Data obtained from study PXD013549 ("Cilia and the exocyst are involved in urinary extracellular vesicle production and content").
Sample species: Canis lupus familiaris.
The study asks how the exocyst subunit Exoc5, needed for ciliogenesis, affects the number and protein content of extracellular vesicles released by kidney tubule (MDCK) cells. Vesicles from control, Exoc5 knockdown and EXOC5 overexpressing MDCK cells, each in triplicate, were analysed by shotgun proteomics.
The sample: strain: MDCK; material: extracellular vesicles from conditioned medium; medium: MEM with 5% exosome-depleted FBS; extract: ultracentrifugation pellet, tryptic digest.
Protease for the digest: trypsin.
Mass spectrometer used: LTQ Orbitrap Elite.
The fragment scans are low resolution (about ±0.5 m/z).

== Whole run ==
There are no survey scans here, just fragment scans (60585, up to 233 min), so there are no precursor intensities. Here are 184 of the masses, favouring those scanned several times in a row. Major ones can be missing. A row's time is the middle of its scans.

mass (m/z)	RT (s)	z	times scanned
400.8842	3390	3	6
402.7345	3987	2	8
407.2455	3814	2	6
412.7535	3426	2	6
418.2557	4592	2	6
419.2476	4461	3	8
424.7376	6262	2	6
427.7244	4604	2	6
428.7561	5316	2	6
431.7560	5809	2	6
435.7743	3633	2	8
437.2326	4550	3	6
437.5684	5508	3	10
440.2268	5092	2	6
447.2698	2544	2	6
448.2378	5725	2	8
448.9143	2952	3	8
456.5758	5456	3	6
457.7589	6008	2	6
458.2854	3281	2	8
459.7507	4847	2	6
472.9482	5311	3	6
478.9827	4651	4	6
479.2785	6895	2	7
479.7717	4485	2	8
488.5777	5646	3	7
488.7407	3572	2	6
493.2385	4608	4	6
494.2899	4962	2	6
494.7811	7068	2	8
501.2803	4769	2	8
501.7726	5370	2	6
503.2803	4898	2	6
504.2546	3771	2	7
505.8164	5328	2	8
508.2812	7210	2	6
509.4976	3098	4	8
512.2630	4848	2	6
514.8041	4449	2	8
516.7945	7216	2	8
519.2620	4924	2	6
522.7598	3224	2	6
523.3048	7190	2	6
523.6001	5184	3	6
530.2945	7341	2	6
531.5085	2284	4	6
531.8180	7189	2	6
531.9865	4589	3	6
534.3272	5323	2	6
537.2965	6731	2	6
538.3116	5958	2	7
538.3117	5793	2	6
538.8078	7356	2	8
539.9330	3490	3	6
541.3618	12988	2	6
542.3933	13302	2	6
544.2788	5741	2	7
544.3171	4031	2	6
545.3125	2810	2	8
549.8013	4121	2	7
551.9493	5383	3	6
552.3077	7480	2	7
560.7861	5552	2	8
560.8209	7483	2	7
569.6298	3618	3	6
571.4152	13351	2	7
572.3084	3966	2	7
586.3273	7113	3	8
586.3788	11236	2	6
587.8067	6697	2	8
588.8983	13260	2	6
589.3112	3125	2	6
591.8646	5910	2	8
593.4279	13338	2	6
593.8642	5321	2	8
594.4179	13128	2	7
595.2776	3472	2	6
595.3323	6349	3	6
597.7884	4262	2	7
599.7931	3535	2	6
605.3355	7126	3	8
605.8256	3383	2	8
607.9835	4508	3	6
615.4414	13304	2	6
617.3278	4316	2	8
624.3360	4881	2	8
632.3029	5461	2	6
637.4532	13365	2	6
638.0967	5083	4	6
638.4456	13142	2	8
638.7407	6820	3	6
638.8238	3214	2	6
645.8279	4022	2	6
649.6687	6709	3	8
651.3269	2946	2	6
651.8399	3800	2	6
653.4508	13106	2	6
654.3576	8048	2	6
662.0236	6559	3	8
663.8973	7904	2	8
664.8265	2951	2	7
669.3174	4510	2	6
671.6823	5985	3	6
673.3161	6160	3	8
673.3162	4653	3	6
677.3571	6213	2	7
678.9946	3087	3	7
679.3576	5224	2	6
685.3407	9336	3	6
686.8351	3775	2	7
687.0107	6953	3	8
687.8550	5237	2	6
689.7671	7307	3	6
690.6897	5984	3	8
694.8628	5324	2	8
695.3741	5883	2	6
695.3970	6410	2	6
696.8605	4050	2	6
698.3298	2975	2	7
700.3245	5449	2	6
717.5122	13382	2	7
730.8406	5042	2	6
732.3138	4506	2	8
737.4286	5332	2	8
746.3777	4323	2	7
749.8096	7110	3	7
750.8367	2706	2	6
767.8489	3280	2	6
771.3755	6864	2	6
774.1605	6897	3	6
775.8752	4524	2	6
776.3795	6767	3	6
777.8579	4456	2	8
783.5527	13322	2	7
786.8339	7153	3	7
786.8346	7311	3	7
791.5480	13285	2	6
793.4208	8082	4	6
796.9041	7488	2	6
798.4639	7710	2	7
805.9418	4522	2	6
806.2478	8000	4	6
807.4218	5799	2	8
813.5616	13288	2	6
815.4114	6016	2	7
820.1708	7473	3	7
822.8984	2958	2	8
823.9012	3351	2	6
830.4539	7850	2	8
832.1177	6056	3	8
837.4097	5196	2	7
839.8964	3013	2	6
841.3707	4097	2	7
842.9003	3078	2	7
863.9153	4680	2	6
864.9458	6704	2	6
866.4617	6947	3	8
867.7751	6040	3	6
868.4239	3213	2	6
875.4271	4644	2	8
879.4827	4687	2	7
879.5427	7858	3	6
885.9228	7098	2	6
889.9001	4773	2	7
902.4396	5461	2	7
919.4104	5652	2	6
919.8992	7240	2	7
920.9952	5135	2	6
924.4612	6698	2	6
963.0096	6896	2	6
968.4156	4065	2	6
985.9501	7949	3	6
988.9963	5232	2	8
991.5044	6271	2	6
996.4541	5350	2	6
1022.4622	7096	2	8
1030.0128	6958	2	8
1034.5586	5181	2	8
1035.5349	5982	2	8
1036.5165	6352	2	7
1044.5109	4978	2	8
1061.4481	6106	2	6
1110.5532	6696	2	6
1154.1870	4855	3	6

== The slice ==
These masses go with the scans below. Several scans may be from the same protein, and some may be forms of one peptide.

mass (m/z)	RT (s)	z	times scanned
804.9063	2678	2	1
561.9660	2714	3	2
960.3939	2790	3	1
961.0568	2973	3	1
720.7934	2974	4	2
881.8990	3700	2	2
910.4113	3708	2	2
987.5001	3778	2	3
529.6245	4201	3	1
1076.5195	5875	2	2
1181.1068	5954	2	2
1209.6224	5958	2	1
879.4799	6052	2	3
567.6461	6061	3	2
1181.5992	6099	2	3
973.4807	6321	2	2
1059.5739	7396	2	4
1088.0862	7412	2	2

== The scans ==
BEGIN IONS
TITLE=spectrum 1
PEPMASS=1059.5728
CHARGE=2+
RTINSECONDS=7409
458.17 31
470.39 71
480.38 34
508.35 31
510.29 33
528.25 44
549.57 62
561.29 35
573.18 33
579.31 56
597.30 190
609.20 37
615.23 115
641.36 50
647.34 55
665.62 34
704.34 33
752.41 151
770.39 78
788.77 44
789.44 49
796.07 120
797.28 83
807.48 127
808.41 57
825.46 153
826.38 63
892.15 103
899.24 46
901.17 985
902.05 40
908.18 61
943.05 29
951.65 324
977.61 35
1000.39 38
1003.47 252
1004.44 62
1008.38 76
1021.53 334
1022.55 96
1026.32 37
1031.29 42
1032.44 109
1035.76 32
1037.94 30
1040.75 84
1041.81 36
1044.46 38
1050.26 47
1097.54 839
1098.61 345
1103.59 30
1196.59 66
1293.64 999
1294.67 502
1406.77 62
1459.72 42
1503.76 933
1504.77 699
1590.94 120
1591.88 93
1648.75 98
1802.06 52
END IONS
Sequences that fit:
1) SETPLSPLPVPTEEGNPLLK - 99%
Assigned peaks: 470.39 = y(4) | 641.36 = y(6) | 770.39 = y(7) | 1000.39 = y(9) | 1097.54 = y(10) | 1196.59 = y(11) | 1293.64 = y(12) | 647.34 = y(12)^2 | 1406.77 = y(13) | 1503.76 = y(14) | 1590.94 = y(15) | 796.07 = y(15)^2 | 901.17 = y(17)^2 | 951.65 = y(18)^2 | 528.25 = b(5) | 615.23 = b(6) | 825.46 = b(8) | 1021.53 = b(10) | 1648.75 = b(16) | 892.15 = y(17)-H2O^2 | 510.29 = b(5)-H2O | 597.30 = b(6)-H2O | 807.48 = b(8)-H2O | 1003.47 = b(10)-H2O | 1459.72 = b(14)-H2O | 752.41 = y(7)-H2O or y(14)^2 | 826.38 = b(8) iso1 | 1004.44 = b(10)-H2O iso1 | 1022.55 = b(10) iso1 | 1098.61 = y(10) iso1 | 1294.67 = y(12) iso1 | 1504.77 = y(14) iso1 | 1591.88 = y(15) iso1

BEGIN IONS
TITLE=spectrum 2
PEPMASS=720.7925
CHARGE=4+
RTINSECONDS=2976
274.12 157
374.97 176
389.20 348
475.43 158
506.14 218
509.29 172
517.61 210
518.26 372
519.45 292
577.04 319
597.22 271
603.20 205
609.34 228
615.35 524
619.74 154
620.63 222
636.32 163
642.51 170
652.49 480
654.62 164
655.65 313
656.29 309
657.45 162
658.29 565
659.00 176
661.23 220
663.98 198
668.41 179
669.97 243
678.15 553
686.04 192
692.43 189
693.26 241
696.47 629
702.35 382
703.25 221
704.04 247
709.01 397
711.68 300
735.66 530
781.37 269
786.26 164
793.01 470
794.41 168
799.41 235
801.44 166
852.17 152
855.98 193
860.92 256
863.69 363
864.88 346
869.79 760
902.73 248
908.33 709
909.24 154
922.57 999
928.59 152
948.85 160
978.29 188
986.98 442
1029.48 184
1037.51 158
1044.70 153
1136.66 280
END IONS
Sequences that fit:
1) RHLVC[Carbamidomethyl]N[Deamidated]GDKDC[Carbamidomethyl]LDGSDEDDC[Carbamidomethyl]EDVR - 90%
Assigned peaks: 274.12 = y(2) | 389.20 = y(3) | 518.26 = y(4) | 678.15 = y(5) | 908.33 = y(7) | 1037.51 = y(8) | 781.37 = b(6) | 735.66 = b(12)^2 | 793.01 = b(13)^2 | 922.57 = b(16)^2 | 615.35 = b(16)^3 | 986.98 = b(17)^2 | 658.29 = b(17)^3 | 1044.70 = b(18)^2 | 869.79 = b(22)^3 | 661.23 = y(5)-NH3 | 855.98 = b(15)-H2O^2 | 577.04 = b(15)^3 or y(9)^2 | 909.24 = y(7) iso1

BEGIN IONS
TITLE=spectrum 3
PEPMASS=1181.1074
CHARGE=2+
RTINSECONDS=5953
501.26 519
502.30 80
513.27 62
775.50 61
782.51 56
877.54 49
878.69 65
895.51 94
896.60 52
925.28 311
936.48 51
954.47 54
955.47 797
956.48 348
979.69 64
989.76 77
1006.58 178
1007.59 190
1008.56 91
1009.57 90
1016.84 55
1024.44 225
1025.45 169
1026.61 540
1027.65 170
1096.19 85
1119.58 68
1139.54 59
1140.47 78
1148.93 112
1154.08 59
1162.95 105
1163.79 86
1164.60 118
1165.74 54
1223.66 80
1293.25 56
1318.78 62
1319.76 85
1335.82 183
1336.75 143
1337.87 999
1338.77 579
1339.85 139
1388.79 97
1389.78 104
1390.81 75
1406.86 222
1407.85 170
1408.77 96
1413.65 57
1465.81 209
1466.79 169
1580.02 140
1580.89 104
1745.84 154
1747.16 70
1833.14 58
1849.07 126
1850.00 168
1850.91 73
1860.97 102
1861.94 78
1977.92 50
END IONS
Sequences that fit:
1) GLAAAEPTANGAPTLAPLEDPGATR - 99%
Assigned peaks: 501.26 = y(5) | 955.47 = y(9) | 1026.61 = y(10) | 1139.54 = y(11) | 1337.87 = y(13) | 1465.81 = y(15) | 1580.02 = y(16) | 1849.07 = y(19) | 925.28 = y(19)^2 | 1977.92 = y(20) | 989.76 = y(20)^2 | 1096.19 = y(23)^2 | 513.27 = b(6) | 782.51 = b(9) | 1024.44 = b(12) | 1335.82 = b(15) | 1406.86 = b(16) | 1745.84 = b(19) | 1860.97 = b(20) | 1223.66 = y(12)-NH3 | 1319.76 = y(13)-H2O | 878.69 = b(10)-H2O | 936.48 = b(11)-NH3 | 1006.58 = b(12)-H2O | 1007.59 = b(12)-NH3 | 1318.78 = b(15)-NH3 | 1388.79 = b(16)-H2O | 1389.78 = b(16)-NH3 | 1833.14 = a(20) | 502.30 = y(5) iso1 | 956.48 = y(9) iso1 | 1008.56 = b(12)-NH3 iso1 | 1025.45 = b(12) iso1 | 1027.65 = y(10) iso1 | 1336.75 = b(15) iso1 | 1338.77 = y(13) iso1 | 1407.85 = b(16) iso1 | 1466.79 = y(15) iso1 | 1580.89 = y(16) iso1 | 1850.00 = y(19) iso1 | 1861.94 = b(20) iso1

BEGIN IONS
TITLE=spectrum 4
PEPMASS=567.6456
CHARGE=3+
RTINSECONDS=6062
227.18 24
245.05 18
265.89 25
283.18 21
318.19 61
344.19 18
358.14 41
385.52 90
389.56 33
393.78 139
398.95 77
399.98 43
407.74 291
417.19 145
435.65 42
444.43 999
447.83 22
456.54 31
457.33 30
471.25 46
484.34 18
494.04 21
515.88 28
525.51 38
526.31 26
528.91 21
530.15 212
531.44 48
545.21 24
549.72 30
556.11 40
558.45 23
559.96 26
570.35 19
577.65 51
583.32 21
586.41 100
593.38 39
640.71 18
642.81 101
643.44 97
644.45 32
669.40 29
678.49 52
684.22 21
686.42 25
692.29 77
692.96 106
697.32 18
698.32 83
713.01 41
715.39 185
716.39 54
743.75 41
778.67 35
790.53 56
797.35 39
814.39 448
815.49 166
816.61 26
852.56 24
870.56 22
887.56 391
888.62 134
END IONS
Sequences that fit:
1) VKEDENVPFLLVGNK - 99%
Assigned peaks: 318.19 = y(3) | 417.19 = y(4) | 643.44 = y(6) | 790.53 = y(7) | 887.56 = y(8) | 444.43 = y(8)^2 | 715.39 = b(6) | 814.39 = b(7) | 407.74 = b(7)^2 | 586.41 = b(10)^2 | 642.81 = b(11)^2 | 583.32 = b(5)-H2O | 698.32 = b(6)-NH3 | 530.15 = b(9)^2 or y(5) | 644.45 = y(6) iso1 | 716.39 = b(6) iso1 | 815.49 = b(7) iso1 | 888.62 = y(8) iso1

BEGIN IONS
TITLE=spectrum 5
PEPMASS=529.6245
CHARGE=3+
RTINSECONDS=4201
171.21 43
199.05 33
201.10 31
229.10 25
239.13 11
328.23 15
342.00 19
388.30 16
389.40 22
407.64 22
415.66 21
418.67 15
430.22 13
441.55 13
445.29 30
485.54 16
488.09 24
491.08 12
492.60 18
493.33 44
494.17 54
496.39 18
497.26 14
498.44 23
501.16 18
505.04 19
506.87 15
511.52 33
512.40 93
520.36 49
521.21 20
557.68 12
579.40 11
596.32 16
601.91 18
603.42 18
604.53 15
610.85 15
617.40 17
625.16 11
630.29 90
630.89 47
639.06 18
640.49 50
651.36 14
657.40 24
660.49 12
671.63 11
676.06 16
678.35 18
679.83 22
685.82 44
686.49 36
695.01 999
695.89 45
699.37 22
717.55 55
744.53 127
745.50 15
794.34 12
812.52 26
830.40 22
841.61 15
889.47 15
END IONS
Sequences that fit:
1) VVEGLQIGNEC[Carbamidomethyl]LKK - 90%
Assigned peaks: 630.29 = y(11)^2 | 695.01 = y(12)^2 | 744.53 = y(13)^2 | 199.05 = b(2) | 498.44 = b(5) | 520.36 = b(10)^2 | 830.40 = y(7)-H2O | 171.21 = a(2)

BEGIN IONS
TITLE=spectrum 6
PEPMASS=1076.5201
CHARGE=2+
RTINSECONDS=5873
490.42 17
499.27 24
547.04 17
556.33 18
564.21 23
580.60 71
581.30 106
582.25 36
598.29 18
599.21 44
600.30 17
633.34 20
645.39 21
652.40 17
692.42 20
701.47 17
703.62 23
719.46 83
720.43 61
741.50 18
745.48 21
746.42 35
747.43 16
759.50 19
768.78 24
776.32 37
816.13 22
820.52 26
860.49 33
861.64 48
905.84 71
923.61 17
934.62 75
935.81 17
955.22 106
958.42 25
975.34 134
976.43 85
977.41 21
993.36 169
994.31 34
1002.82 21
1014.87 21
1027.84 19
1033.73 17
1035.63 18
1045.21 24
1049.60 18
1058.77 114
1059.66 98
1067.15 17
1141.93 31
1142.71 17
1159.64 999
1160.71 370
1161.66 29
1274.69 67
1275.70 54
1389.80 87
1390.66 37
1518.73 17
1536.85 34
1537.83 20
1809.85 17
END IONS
Sequences that fit:
1) QDVSWFDDPKNTTGALTTR - 99%
Assigned peaks: 719.46 = y(7) | 820.52 = y(8) | 934.62 = y(9) | 1159.64 = y(11) | 580.60 = y(11)^2 | 1274.69 = y(12) | 1389.80 = y(13) | 1536.85 = y(14) | 955.22 = y(17)^2 | 993.36 = b(8) | 598.29 = b(5)-H2O | 599.21 = b(5)-NH3 | 745.48 = b(6)-H2O | 746.42 = b(6)-NH3 | 860.49 = b(7)-H2O | 975.34 = b(8)-H2O | 747.43 = b(6)-NH3 iso1 | 935.81 = y(9) iso1 | 994.31 = b(8) iso1 | 1160.71 = y(11) iso1 | 1275.70 = y(12) iso1 | 1390.66 = y(13) iso1 | 1537.83 = y(14) iso1

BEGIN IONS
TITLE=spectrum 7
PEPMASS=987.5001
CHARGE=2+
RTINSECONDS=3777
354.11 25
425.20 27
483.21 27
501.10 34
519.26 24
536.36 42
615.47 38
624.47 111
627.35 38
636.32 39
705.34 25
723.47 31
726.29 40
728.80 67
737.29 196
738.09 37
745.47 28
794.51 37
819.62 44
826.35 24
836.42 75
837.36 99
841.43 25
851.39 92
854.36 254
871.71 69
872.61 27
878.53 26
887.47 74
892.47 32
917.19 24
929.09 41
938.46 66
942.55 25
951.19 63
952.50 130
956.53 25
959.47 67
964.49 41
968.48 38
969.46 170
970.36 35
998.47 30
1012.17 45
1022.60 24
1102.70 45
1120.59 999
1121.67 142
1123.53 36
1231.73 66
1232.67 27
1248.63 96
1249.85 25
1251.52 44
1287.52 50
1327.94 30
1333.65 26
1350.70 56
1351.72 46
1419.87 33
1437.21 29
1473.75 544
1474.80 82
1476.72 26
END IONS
Sequences that fit:
1) VTN[Deamidated]GQPQQPATGAVSGGYIK - 90%
2) VTNGQ[Deamidated]PQQPATGAVSGGYIK - 5%
Positional isomers that this scan does not fully resolve.
Assigned peaks (first sequence): 624.47 = y(6) | 723.47 = y(7) | 794.51 = y(8) | 851.39 = y(9) | 952.50 = y(10) | 1120.59 = y(12) | 1248.63 = y(13) | 1473.75 = y(15) | 737.29 = y(15)^2 | 887.47 = y(18)^2 | 501.10 = b(5) | 726.29 = b(7) | 854.36 = b(8) | 1022.60 = b(10) | 1123.53 = b(11) | 1251.52 = b(13) | 1350.70 = b(14) | 519.26 = y(5)-H2O | 705.34 = y(7)-H2O | 483.21 = b(5)-H2O | 836.42 = b(8)-H2O | 837.36 = b(8)-NH3 | 1333.65 = b(14)-NH3 | 1476.72 = b(16)-H2O | 826.35 = a(8) | 1121.67 = y(12) iso1 | 1351.72 = b(14) iso1 | 1474.80 = y(15) iso1

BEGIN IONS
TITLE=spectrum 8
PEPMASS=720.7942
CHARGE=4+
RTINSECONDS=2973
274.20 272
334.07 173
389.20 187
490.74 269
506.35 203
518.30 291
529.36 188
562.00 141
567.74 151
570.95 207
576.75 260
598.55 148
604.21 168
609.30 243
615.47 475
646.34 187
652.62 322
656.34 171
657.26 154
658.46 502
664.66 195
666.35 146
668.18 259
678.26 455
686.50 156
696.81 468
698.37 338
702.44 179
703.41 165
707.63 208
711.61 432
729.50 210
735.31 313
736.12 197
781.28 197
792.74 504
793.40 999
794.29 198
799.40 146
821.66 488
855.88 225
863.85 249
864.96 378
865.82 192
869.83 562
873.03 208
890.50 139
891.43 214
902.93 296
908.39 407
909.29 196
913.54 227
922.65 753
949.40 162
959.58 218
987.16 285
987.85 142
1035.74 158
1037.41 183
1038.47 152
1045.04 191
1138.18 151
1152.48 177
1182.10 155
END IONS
The same precursor as scan 2 and at about the same time. Recurring here: scan 2's b(17)^3, b(22)^3, y(2), y(3), y(4), y(5), y(7) and y(8).
Sequences that fit:
1) RHLVC[Carbamidomethyl]N[Deamidated]GDKDC[Carbamidomethyl]LDGSDEDDC[Carbamidomethyl]EDVR - 85%
2) another sequence or form - 15%
Assigned peaks: 274.20 = y(2) | 389.20 = y(3) | 518.30 = y(4) | 678.26 = y(5) | 793.40 = y(6) | 908.39 = y(7) | 1037.41 = y(8) | 1152.48 = y(9) | 576.75 = y(9)^2 | 506.35 = b(4) | 666.35 = b(5) | 821.66 = b(14)^2 | 864.96 = b(15)^2 | 922.65 = b(16)^2 | 615.47 = b(16)^3 | 987.16 = b(17)^2 | 658.46 = b(17)^3 | 696.81 = b(18)^3 | 1182.10 = b(20)^2 | 869.83 = b(22)^3 | 855.88 = b(15)-H2O^2 | 913.54 = b(16)-H2O^2 | 735.31 = b(12)^2 or b(19)^3 | 792.74 = b(13)^2 or y(20)^3 | 891.43 = y(15)-H2O^2 or y(7)-NH3 | 794.29 = y(6) iso1 | 909.29 = y(7) iso1 | 1038.47 = y(8) iso1

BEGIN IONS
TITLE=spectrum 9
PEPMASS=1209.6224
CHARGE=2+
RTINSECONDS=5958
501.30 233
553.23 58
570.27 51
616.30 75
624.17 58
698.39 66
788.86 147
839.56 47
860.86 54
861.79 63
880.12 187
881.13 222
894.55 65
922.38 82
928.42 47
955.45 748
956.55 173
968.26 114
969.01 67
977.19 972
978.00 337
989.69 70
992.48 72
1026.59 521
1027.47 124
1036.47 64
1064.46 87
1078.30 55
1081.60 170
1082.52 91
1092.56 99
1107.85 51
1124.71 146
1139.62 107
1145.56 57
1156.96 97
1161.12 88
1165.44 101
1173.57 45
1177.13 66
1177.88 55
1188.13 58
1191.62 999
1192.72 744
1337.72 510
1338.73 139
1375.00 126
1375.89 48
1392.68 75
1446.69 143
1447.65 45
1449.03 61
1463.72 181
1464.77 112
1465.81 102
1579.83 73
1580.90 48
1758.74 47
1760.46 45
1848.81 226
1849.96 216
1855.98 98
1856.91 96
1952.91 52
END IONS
Sequences that fit: unknown

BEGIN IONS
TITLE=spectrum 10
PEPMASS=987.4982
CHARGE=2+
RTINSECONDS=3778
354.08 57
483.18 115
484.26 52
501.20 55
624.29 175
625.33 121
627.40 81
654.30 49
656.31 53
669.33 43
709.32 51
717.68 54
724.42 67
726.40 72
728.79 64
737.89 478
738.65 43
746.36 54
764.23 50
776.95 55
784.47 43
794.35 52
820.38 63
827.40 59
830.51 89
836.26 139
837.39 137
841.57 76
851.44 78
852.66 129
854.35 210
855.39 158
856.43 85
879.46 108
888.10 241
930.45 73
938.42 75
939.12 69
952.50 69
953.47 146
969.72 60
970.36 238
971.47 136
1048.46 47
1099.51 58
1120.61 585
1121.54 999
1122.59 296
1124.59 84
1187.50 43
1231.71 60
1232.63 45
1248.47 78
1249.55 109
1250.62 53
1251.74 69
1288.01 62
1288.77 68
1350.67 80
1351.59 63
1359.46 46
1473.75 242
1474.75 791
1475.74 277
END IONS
The same precursor as scan 7 and at about the same time. The peaks in common include that scan's b(13), b(14), y(6), y(8), y(9), y(10), y(12) and y(15).
Sequences that fit:
1) VTN[Deamidated]GQPQQPATGAVSGGYIK - 55%
2) VTNGQPQ[Deamidated]QPATGAVSGGYIK - 20%
3) VTNGQPQQ[Deamidated]PATGAVSGGYIK - 10%
4) another sequence or form - 15%
Positional isomers that this scan does not fully resolve.
Assigned peaks (first sequence): 624.29 = y(6) | 794.35 = y(8) | 851.44 = y(9) | 952.50 = y(10) | 1120.61 = y(12) | 1473.75 = y(15) | 501.20 = b(5) | 726.40 = b(7) | 854.35 = b(8) | 1251.74 = b(13) | 1350.67 = b(14) | 1231.71 = y(13)-NH3 | 483.18 = b(5)-H2O | 709.32 = b(7)-NH3 | 836.26 = b(8)-H2O | 1232.63 = y(13)-NH3 iso1 | 1351.59 = b(14) iso1

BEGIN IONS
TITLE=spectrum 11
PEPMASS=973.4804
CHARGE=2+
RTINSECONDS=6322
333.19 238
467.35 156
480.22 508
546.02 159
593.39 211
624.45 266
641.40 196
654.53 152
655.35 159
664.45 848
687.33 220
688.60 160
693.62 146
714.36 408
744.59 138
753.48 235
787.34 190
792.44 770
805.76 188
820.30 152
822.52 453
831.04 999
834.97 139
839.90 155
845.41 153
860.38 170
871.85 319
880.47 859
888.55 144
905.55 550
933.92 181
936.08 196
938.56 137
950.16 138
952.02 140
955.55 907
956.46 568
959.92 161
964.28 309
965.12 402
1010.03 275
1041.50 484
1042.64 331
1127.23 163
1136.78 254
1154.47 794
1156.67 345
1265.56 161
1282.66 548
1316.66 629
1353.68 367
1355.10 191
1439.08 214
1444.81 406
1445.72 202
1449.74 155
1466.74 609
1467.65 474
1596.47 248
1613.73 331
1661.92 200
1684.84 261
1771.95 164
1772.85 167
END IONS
Sequences that fit:
1) SVVSEQC[Carbamidomethyl]NHLQAIFASR - 99%
Assigned peaks: 333.19 = y(3) | 480.22 = y(4) | 593.39 = y(5) | 664.45 = y(6) | 792.44 = y(7) | 905.55 = y(8) | 1042.64 = y(9) | 1156.67 = y(10) | 1316.66 = y(11) | 1444.81 = y(12) | 787.34 = y(13)^2 | 831.04 = y(14)^2 | 880.47 = y(15)^2 | 1041.50 = b(9) | 1154.47 = b(10) | 1282.66 = b(11) | 1353.68 = b(12) | 1466.74 = b(13) | 1613.73 = b(14) | 1684.84 = b(15) | 1771.95 = b(16) | 888.55 = y(8)-NH3 | 1265.56 = b(11)-NH3 | 1449.74 = b(13)-NH3 | 964.28 = precursor-H2O^2 | 1445.72 = y(12) iso1 | 1467.65 = b(13) iso1 | 1772.85 = b(16) iso1

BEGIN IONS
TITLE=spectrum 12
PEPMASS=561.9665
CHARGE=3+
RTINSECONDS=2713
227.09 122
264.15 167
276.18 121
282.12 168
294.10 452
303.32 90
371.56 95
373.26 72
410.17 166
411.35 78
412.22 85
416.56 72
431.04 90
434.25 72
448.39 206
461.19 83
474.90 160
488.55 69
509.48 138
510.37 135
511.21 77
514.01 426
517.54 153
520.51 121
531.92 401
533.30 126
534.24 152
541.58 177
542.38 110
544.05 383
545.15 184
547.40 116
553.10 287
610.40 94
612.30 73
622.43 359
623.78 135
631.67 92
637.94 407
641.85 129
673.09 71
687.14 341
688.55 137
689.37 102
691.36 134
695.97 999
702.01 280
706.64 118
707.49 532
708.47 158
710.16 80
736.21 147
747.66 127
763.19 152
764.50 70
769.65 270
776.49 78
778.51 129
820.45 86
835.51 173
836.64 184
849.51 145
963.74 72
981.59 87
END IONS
Sequences that fit:
1) SGHKPDNIKGNLEFK - 99%
Assigned peaks: 294.10 = y(2) | 707.49 = y(6) | 835.51 = y(7) | 474.90 = y(8)^2 | 531.92 = y(9)^2 | 637.94 = y(11)^2 | 702.01 = y(12)^2 | 514.01 = y(13)^3 | 282.12 = b(3) | 410.17 = b(4) | 622.43 = b(6) | 736.21 = b(7) | 849.51 = b(8) | 631.67 = b(12)^2 | 695.97 = b(13)^2 | 769.65 = b(14)^2 | 276.18 = y(2)-H2O | 264.15 = b(3)-H2O | 687.14 = b(13)-H2O^2 | 708.47 = y(6) iso1

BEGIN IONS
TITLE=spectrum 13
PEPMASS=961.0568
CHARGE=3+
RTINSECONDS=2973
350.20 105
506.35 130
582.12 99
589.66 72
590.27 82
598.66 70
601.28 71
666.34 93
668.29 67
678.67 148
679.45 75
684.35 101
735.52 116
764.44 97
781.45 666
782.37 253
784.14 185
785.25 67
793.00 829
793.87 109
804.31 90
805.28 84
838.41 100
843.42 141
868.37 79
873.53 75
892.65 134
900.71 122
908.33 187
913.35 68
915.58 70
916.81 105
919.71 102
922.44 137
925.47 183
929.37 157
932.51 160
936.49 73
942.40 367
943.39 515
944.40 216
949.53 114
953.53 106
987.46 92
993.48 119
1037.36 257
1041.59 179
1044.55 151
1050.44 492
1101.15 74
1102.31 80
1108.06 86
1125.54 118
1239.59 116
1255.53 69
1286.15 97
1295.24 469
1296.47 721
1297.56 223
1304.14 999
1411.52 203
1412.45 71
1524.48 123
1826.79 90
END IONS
Sequences that fit:
1) RHLVC[Carbamidomethyl]N[Deamidated]GDKDC[Carbamidomethyl]LDGSDEDDC[Carbamidomethyl]EDVR picked at isotope +1 - 90%
Assigned peaks: 908.33 = y(7) | 1037.36 = y(8) | 1239.59 = y(10) | 1296.47 = y(11) | 1411.52 = y(12) | 1524.48 = y(13) | 900.71 = y(15)^2 | 1050.44 = y(18)^2 | 1108.06 = y(19)^2 | 506.35 = b(4) | 666.34 = b(5) | 781.45 = b(6) | 838.41 = b(7) | 953.53 = b(8) | 598.66 = b(10)^2 | 678.67 = b(11)^2 | 735.52 = b(12)^2 | 793.00 = b(13)^2 | 922.44 = b(16)^2 | 1044.55 = b(18)^2 | 1102.31 = b(19)^2 | 1304.14 = b(22)^2 | 1041.59 = y(18)-H2O^2 | 764.44 = b(6)-NH3 | 936.49 = b(8)-NH3 | 1826.79 = b(16)-NH3 | 913.35 = b(16)-H2O^2 | 1295.24 = b(22)-H2O^2 | 925.47 = a(8) | 782.37 = b(6) iso1 | 1297.56 = y(11) iso1 | 1412.45 = y(12) iso1

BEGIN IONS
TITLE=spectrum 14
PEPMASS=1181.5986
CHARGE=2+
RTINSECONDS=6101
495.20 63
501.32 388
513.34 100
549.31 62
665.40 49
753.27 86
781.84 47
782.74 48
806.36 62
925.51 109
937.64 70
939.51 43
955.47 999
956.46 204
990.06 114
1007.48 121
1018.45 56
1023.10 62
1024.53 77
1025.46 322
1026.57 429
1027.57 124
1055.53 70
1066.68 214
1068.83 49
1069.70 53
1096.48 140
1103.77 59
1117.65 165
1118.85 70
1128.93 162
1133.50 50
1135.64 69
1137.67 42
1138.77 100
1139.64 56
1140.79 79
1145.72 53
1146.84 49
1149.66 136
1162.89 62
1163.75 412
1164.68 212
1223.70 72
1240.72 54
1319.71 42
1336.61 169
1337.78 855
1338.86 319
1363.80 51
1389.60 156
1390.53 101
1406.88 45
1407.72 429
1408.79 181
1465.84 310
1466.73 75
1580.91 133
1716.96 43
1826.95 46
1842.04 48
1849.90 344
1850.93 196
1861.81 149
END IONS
Compared with scan 3, the neutral mass is about 0.98 Da heavier. Recurring here: scan 3's y(5), y(9), y(10), y(13), y(15), y(19)^2, y(20)^2 and y(23)^2.
Sequences that fit:
1) GLAAAEPTAN[Deamidated]GAPTLAPLEDPGATR - 95%
Assigned peaks: 501.32 = y(5) | 955.47 = y(9) | 1026.57 = y(10) | 1240.72 = y(12) | 1337.78 = y(13) | 1465.84 = y(15) | 1580.91 = y(16) | 1849.90 = y(19) | 925.51 = y(19)^2 | 990.06 = y(20)^2 | 1096.48 = y(23)^2 | 513.34 = b(6) | 1025.46 = b(12) | 1336.61 = b(15) | 1407.72 = b(16) | 1861.81 = b(20) | 495.20 = b(6)-H2O | 1007.48 = b(12)-H2O | 1389.60 = b(16)-H2O | 956.46 = y(9) iso1 | 1027.57 = y(10) iso1 | 1338.86 = y(13) iso1 | 1390.53 = b(16)-H2O iso1 | 1466.73 = y(15) iso1 | 1850.93 = y(19) iso1

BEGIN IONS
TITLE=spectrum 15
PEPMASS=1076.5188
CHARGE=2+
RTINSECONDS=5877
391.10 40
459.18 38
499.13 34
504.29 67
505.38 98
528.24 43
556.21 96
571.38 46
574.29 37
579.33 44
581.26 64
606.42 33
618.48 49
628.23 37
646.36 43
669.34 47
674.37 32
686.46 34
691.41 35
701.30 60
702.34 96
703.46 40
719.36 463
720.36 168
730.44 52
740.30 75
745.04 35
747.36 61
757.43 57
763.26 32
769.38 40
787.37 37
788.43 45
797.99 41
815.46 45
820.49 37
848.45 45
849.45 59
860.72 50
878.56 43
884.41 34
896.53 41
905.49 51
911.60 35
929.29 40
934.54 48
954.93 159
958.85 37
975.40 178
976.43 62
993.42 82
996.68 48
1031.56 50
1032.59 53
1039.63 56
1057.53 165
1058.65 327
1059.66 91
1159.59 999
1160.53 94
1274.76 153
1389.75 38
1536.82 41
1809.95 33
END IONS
The same precursor as scan 6 and at about the same time. Shared peaks include that scan's y(7), y(8), y(9), y(11), y(12), y(13), y(14) and y(17)^2.
Sequences that fit:
1) QDVSWFDDPKNTTGALTTR - 99%
Assigned peaks: 618.48 = y(6) | 719.36 = y(7) | 820.49 = y(8) | 934.54 = y(9) | 1159.59 = y(11) | 1274.76 = y(12) | 1389.75 = y(13) | 1536.82 = y(14) | 1809.95 = y(16) | 905.49 = y(16)^2 | 954.93 = y(17)^2 | 763.26 = b(6) | 878.56 = b(7) | 993.42 = b(8) | 701.30 = y(7)-H2O | 702.34 = y(7)-NH3 | 975.40 = b(8)-H2O | 703.46 = y(7)-NH3 iso1 | 720.36 = y(7) iso1 | 1160.53 = y(11) iso1

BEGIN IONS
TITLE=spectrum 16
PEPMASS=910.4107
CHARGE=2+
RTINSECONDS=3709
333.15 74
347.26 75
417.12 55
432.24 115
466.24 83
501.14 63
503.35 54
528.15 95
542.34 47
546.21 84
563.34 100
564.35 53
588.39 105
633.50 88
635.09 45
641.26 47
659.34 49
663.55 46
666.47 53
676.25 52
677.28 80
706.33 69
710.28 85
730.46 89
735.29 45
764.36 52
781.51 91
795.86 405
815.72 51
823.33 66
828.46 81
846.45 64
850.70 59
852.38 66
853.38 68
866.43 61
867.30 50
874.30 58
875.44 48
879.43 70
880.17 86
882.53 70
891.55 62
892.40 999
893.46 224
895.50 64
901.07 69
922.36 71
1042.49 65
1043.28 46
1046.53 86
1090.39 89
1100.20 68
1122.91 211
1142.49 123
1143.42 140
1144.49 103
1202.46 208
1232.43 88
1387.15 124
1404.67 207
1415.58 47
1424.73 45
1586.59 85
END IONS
Sequences that fit:
1) [Carbamidomethyl]-ATWGDGEDNSPSNVVSK - 85%
2) another sequence or form - 15%
Assigned peaks: 333.15 = y(3) | 432.24 = y(4) | 546.21 = y(5) | 633.50 = y(6) | 730.46 = y(7) | 466.24 = y(9)^2 | 1046.53 = y(10) | 1232.43 = y(12) | 1404.67 = y(14) | 795.86 = y(15)^2 | 846.45 = y(16)^2 | 1090.39 = b(10) | 1586.59 = b(15) | 588.39 = b(5) or y(11)^2

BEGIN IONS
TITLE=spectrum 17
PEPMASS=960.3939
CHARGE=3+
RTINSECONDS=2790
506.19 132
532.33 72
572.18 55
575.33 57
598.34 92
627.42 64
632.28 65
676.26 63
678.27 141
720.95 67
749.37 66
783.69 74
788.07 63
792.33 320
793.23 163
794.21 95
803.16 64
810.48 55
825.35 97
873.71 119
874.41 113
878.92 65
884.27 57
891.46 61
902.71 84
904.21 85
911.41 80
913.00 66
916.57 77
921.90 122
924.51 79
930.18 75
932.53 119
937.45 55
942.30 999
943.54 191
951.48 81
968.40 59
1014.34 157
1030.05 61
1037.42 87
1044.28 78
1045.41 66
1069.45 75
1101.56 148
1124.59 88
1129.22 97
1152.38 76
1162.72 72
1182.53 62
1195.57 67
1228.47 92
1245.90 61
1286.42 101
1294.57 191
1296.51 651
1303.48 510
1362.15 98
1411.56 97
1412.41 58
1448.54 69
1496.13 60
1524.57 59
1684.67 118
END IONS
Relative to scan 2, this peptide measures about 0.98 Da lighter. The peaks in common include that scan's b(18)^2, y(5) and y(8).
Sequences that fit:
1) RHLVC[Carbamidomethyl]NGDKDC[Carbamidomethyl]LDGSDEDDC[Carbamidomethyl]EDVR - 99%
Assigned peaks: 678.27 = y(5) | 1037.42 = y(8) | 1152.38 = y(9) | 1296.51 = y(11) | 1411.56 = y(12) | 1524.57 = y(13) | 1684.67 = y(14) | 1362.15 = y(23)^2 | 506.19 = b(4) | 1195.57 = b(10) | 598.34 = b(10)^2 | 921.90 = b(16)^2 | 1044.28 = b(18)^2 | 1101.56 = b(19)^2 | 1245.90 = b(21)^2 | 1303.48 = b(22)^2 | 913.00 = b(16)-H2O^2 | 1294.57 = b(22)-H2O^2 | 924.51 = a(8) | 792.33 = b(13)^2 or y(20)^3 | 902.71 = b(23)^3 or y(23)-H2O^3 | 1412.41 = y(12) iso1

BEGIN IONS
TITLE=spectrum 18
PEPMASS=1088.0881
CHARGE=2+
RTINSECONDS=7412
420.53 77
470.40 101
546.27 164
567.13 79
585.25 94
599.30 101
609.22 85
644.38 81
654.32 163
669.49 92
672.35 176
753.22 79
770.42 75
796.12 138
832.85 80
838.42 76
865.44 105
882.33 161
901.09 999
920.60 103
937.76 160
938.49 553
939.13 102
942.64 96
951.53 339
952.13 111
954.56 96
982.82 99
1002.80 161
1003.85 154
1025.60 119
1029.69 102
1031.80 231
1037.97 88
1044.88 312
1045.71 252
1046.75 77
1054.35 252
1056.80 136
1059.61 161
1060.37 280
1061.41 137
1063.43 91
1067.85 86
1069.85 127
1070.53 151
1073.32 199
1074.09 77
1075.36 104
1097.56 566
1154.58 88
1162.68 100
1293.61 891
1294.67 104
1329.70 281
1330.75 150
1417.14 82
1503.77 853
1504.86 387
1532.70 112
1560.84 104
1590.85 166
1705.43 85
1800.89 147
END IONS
Sequences that fit:
1) [Carbamidomethyl]-SETPLSPLPVPTEEGNPLLK - 25%
2) SE[Carbamidomethyl]TPLSPLPVPTEEGNPLLK - 10%
3) another sequence or form - 65%
Positional isomers that this scan does not fully resolve.
Assigned peaks (first sequence): 470.40 = y(4) | 770.42 = y(7) | 1097.56 = y(10) | 599.30 = y(11)^2 | 1293.61 = y(12) | 1503.77 = y(14) | 1590.85 = y(15) | 796.12 = y(15)^2 | 1800.89 = y(17) | 901.09 = y(17)^2 | 951.53 = y(18)^2 | 585.25 = b(5) | 672.35 = b(6) | 882.33 = b(8) | 942.64 = y(18)-H2O^2 | 567.13 = b(5)-H2O | 654.32 = b(6)-H2O | 1294.67 = y(12) iso1 | 1504.86 = y(14) iso1

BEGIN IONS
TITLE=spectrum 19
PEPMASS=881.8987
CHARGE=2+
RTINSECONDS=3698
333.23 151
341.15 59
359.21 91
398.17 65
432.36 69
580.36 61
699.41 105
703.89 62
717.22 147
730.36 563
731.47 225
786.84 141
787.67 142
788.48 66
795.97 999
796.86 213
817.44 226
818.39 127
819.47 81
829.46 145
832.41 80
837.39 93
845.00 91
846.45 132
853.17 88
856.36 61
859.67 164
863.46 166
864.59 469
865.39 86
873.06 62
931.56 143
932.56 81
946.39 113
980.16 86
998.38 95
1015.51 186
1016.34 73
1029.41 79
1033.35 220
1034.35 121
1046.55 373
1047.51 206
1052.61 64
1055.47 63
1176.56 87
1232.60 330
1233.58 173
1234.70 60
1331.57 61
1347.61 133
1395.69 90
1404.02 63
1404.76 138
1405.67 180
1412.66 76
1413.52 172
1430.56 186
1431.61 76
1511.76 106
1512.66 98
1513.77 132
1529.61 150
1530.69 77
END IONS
Relative to scan 16, this peptide measures about 57.02 Da lighter. Shared peaks include scan 16's y(3), y(4), y(7), y(10), y(12), y(14), y(15)^2 and y(16)^2. Moved by the same mass: that scan's b(10) to 1033.35, b(15) to 1529.61.
Sequences that fit:
1) ATWGDGEDNSPSNVVSK - 99%
Assigned peaks: 333.23 = y(3) | 432.36 = y(4) | 730.36 = y(7) | 817.44 = y(8) | 931.56 = y(9) | 1046.55 = y(10) | 1232.60 = y(12) | 1347.61 = y(13) | 1404.76 = y(14) | 795.97 = y(15)^2 | 846.45 = y(16)^2 | 359.21 = b(3) | 717.22 = b(7) | 832.41 = b(8) | 946.39 = b(9) | 1033.35 = b(10) | 1331.57 = b(13) | 1430.56 = b(14) | 1529.61 = b(15) | 1029.41 = y(10)-NH3 | 837.39 = y(16)-H2O^2 | 341.15 = b(3)-H2O | 398.17 = b(4)-H2O | 699.41 = b(7)-H2O | 1412.66 = b(14)-H2O | 1413.52 = b(14)-NH3 | 873.06 = precursor-H2O^2 | 731.47 = y(7) iso1 | 818.39 = y(8) iso1 | 932.56 = y(9) iso1 | 1034.35 = b(10) iso1 | 1047.51 = y(10) iso1 | 1233.58 = y(12) iso1 | 1431.61 = b(14) iso1 | 1530.69 = b(15) iso1

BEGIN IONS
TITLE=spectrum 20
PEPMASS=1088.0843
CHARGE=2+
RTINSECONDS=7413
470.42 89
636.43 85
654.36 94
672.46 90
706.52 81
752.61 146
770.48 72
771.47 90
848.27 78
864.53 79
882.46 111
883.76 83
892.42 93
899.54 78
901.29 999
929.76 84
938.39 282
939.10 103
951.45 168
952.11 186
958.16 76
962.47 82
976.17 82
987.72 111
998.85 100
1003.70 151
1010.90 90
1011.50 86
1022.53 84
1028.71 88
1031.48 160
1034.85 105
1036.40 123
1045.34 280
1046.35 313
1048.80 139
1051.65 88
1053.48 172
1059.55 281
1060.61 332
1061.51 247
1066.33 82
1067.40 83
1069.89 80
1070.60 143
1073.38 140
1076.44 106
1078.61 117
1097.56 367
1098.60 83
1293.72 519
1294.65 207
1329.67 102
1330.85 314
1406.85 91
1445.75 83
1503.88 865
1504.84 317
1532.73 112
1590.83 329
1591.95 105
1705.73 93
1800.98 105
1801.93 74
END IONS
Sequences that fit:
1) [Carbamidomethyl]-SETPLSPLPVPTEEGNPLLK - 45%
2) SE[Carbamidomethyl]TPLSPLPVPTEEGNPLLK - 25%
3) another sequence or form - 30%
Positional isomers that this scan does not fully resolve.
Assigned peaks (first sequence): 470.42 = y(4) | 770.48 = y(7) | 899.54 = y(8) | 1097.56 = y(10) | 1293.72 = y(12) | 1406.85 = y(13) | 1503.88 = y(14) | 752.61 = y(14)^2 | 1590.83 = y(15) | 1800.98 = y(17) | 901.29 = y(17)^2 | 672.46 = b(6) | 882.46 = b(8) | 1078.61 = b(10) | 1705.73 = b(16) | 654.36 = b(6)-H2O | 864.53 = b(8)-H2O | 1060.61 = b(10)-H2O | 951.45 = a(9) or y(18)^2 | 1061.51 = b(10)-H2O iso1 | 1098.60 = y(10) iso1 | 1294.65 = y(12) iso1 | 1504.84 = y(14) iso1 | 1591.95 = y(15) iso1 | 1801.93 = y(17) iso1

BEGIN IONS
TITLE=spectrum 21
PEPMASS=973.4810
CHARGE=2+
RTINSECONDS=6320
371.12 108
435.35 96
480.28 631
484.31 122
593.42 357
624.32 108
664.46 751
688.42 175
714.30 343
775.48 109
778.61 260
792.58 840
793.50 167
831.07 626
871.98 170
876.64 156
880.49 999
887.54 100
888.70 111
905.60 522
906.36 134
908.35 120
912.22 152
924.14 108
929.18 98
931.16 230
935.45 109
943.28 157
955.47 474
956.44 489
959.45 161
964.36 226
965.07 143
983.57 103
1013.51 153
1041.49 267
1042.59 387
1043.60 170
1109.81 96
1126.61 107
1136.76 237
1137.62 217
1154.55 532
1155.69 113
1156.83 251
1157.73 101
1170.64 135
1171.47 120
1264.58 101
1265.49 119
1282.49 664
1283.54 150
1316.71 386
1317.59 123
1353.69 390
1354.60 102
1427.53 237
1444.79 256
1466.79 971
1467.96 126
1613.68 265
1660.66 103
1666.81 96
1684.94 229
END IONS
Same precursor as scan 11 and at about the same time. Shared peaks include that scan's y(7), y(8), y(9), y(10), y(11), y(12), y(14)^2 and y(15)^2.
Sequences that fit:
1) SVVSEQC[Carbamidomethyl]NHLQAIFASR - 99%
Assigned peaks: 480.28 = y(4) | 593.42 = y(5) | 664.46 = y(6) | 792.58 = y(7) | 905.60 = y(8) | 1042.59 = y(9) | 1156.83 = y(10) | 1316.71 = y(11) | 1444.79 = y(12) | 831.07 = y(14)^2 | 880.49 = y(15)^2 | 1041.49 = b(9) | 1154.55 = b(10) | 1353.69 = b(12) | 1466.79 = b(13) | 1684.94 = b(15) | 775.48 = y(7)-NH3 | 887.54 = y(8)-H2O | 778.61 = y(13)-H2O^2 | 484.31 = b(5)-H2O | 1264.58 = b(11)-H2O | 1666.81 = b(15)-H2O | 1013.51 = a(9) | 1126.61 = a(10) | 964.36 = precursor-H2O^2 | 793.50 = y(7) iso1 | 1043.60 = y(9) iso1 | 1155.69 = b(10) iso1 | 1157.73 = y(10) iso1 | 1317.59 = y(11) iso1 | 1354.60 = b(12) iso1 | 1467.96 = b(13) iso1

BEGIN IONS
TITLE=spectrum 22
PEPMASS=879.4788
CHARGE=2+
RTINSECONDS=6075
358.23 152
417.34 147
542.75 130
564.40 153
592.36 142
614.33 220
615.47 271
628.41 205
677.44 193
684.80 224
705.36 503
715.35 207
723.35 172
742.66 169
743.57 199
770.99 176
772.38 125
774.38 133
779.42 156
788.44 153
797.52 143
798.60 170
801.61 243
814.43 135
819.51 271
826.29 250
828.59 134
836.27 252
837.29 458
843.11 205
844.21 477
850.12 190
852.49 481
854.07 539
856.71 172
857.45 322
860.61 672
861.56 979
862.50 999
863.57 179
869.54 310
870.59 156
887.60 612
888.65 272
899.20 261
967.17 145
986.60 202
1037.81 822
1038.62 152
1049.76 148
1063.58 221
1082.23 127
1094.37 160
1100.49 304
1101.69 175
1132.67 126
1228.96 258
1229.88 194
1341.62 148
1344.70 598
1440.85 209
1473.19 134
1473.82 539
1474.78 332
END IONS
Compared with scan 4, the neutral mass is about 57.03 Da heavier. The peaks in common include scan 4's y(4) and y(8). Shifted by that mass: that scan's b(6) to 772.38.
Sequences that fit:
1) [Carbamidomethyl]-VKEDENVPFLLVGNK - 75%
2) VK[Carbamidomethyl]EDENVPFLLVGNK - 5%
3) another sequence or form - 20%
Positional isomers that this scan does not fully resolve.
Assigned peaks (first sequence): 417.34 = y(4) | 887.60 = y(8) | 986.60 = y(9) | 1100.49 = y(10) | 1344.70 = y(12) | 1473.82 = y(13) | 801.61 = y(14)^2 | 772.38 = b(6) | 1341.62 = b(11) | 1440.85 = b(12) | 888.65 = y(8) iso1 | 1101.69 = y(10) iso1 | 1474.78 = y(13) iso1

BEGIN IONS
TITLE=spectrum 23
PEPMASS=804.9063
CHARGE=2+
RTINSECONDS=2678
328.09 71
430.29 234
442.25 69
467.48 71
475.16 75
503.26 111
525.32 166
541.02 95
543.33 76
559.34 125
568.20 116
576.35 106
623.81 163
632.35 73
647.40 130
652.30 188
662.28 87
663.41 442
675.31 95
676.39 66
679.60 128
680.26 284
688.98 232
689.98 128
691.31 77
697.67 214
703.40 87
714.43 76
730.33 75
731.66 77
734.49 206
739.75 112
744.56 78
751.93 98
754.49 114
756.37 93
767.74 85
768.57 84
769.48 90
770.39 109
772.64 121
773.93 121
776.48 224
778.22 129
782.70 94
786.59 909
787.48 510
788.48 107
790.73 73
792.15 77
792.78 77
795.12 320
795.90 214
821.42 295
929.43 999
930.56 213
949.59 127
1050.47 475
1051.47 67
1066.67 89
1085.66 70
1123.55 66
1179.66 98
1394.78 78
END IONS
Sequences that fit:
1) LTTNETQSASSTLQK - 99%
Assigned peaks: 576.35 = y(5) | 663.41 = y(6) | 734.49 = y(7) | 821.42 = y(8) | 949.59 = y(9) | 475.16 = y(9)^2 | 1050.47 = y(10) | 1179.66 = y(11) | 647.40 = y(12)^2 | 1394.78 = y(13) | 430.29 = b(4) | 559.34 = b(5) | 770.39 = b(7)-H2O | 929.43 = b(9)-NH3 | 632.35 = a(6) | 930.56 = b(9)-NH3 iso1 | 1051.47 = y(10) iso1

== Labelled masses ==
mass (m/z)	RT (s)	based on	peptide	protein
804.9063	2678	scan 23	LTTNETQSASSTLQK	MAP4K4
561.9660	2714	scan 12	SGHKPDNIKGNLEFK	ABCB1
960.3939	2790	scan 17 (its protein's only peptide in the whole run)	RHLVC[Carbamidomethyl]NGDKDC[Carbamidomethyl]LDGSDEDDC[Carbamidomethyl]EDVR	MACPF domain-containing protein (A0A8C0RAW4) (rests on one peptide)
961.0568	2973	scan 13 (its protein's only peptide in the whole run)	RHLVC[Carbamidomethyl]N[Deamidated]GDKDC[Carbamidomethyl]LDGSDEDDC[Carbamidomethyl]EDVR picked at isotope +1	MACPF domain-containing protein (A0A8C0RAW4) (rests on one peptide)
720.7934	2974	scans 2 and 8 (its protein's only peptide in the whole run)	RHLVC[Carbamidomethyl]N[Deamidated]GDKDC[Carbamidomethyl]LDGSDEDDC[Carbamidomethyl]EDVR	MACPF domain-containing protein (A0A8C0RAW4) (rests on one peptide)
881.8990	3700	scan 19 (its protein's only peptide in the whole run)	ATWGDGEDNSPSNVVSK	SNAP23 (rests on one peptide)
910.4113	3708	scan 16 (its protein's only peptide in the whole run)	[Carbamidomethyl]-ATWGDGEDNSPSNVVSK	SNAP23 (rests on one peptide)
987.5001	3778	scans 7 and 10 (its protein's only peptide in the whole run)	VTN[Deamidated]GQPQQPATGAVSGGYIK (site uncertain)	SNAP23 (rests on one peptide)
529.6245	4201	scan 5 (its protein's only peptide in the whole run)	VVEGLQIGNEC[Carbamidomethyl]LKK	CHMP6 (rests on one peptide)
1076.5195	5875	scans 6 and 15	QDVSWFDDPKNTTGALTTR	ABCB1
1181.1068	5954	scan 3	GLAAAEPTANGAPTLAPLEDPGATR	SLC1A5
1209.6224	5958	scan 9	not assigned	-
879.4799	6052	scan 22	[Carbamidomethyl]-VKEDENVPFLLVGNK (site uncertain)	RALA
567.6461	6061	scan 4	VKEDENVPFLLVGNK	RALA
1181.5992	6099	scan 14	GLAAAEPTAN[Deamidated]GAPTLAPLEDPGATR	SLC1A5
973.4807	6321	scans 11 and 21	SVVSEQC[Carbamidomethyl]NHLQAIFASR	GPC4
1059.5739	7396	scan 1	SETPLSPLPVPTEEGNPLLK	SLC1A5
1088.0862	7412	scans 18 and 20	[Carbamidomethyl]-SETPLSPLPVPTEEGNPLLK (only a guess)	SLC1A5, if the peptide is right

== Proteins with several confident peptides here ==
- Scans 1, 3 and 14: 2 peptides of Amino acid transporter (SLC1A5, K7ZSN9). These scans cover residues 12-36 and 507-526 of its 544 residues. Scans 18 and 20 may belong here too.
- Scans 6, 12 and 15: 2 peptides of ATP binding cassette subfamily B member 1 (ABCB1, A0A8I3N2I4). These scans cover residues 383-397 and 801-819 of its 1321 residues.
- Scans 7, 10, 16 and 19: 2 peptides of Synaptosomal-associated protein (SNAP23, A0A8C0RQF5). These scans cover residues 101-117 and 122-141 of its 211 residues.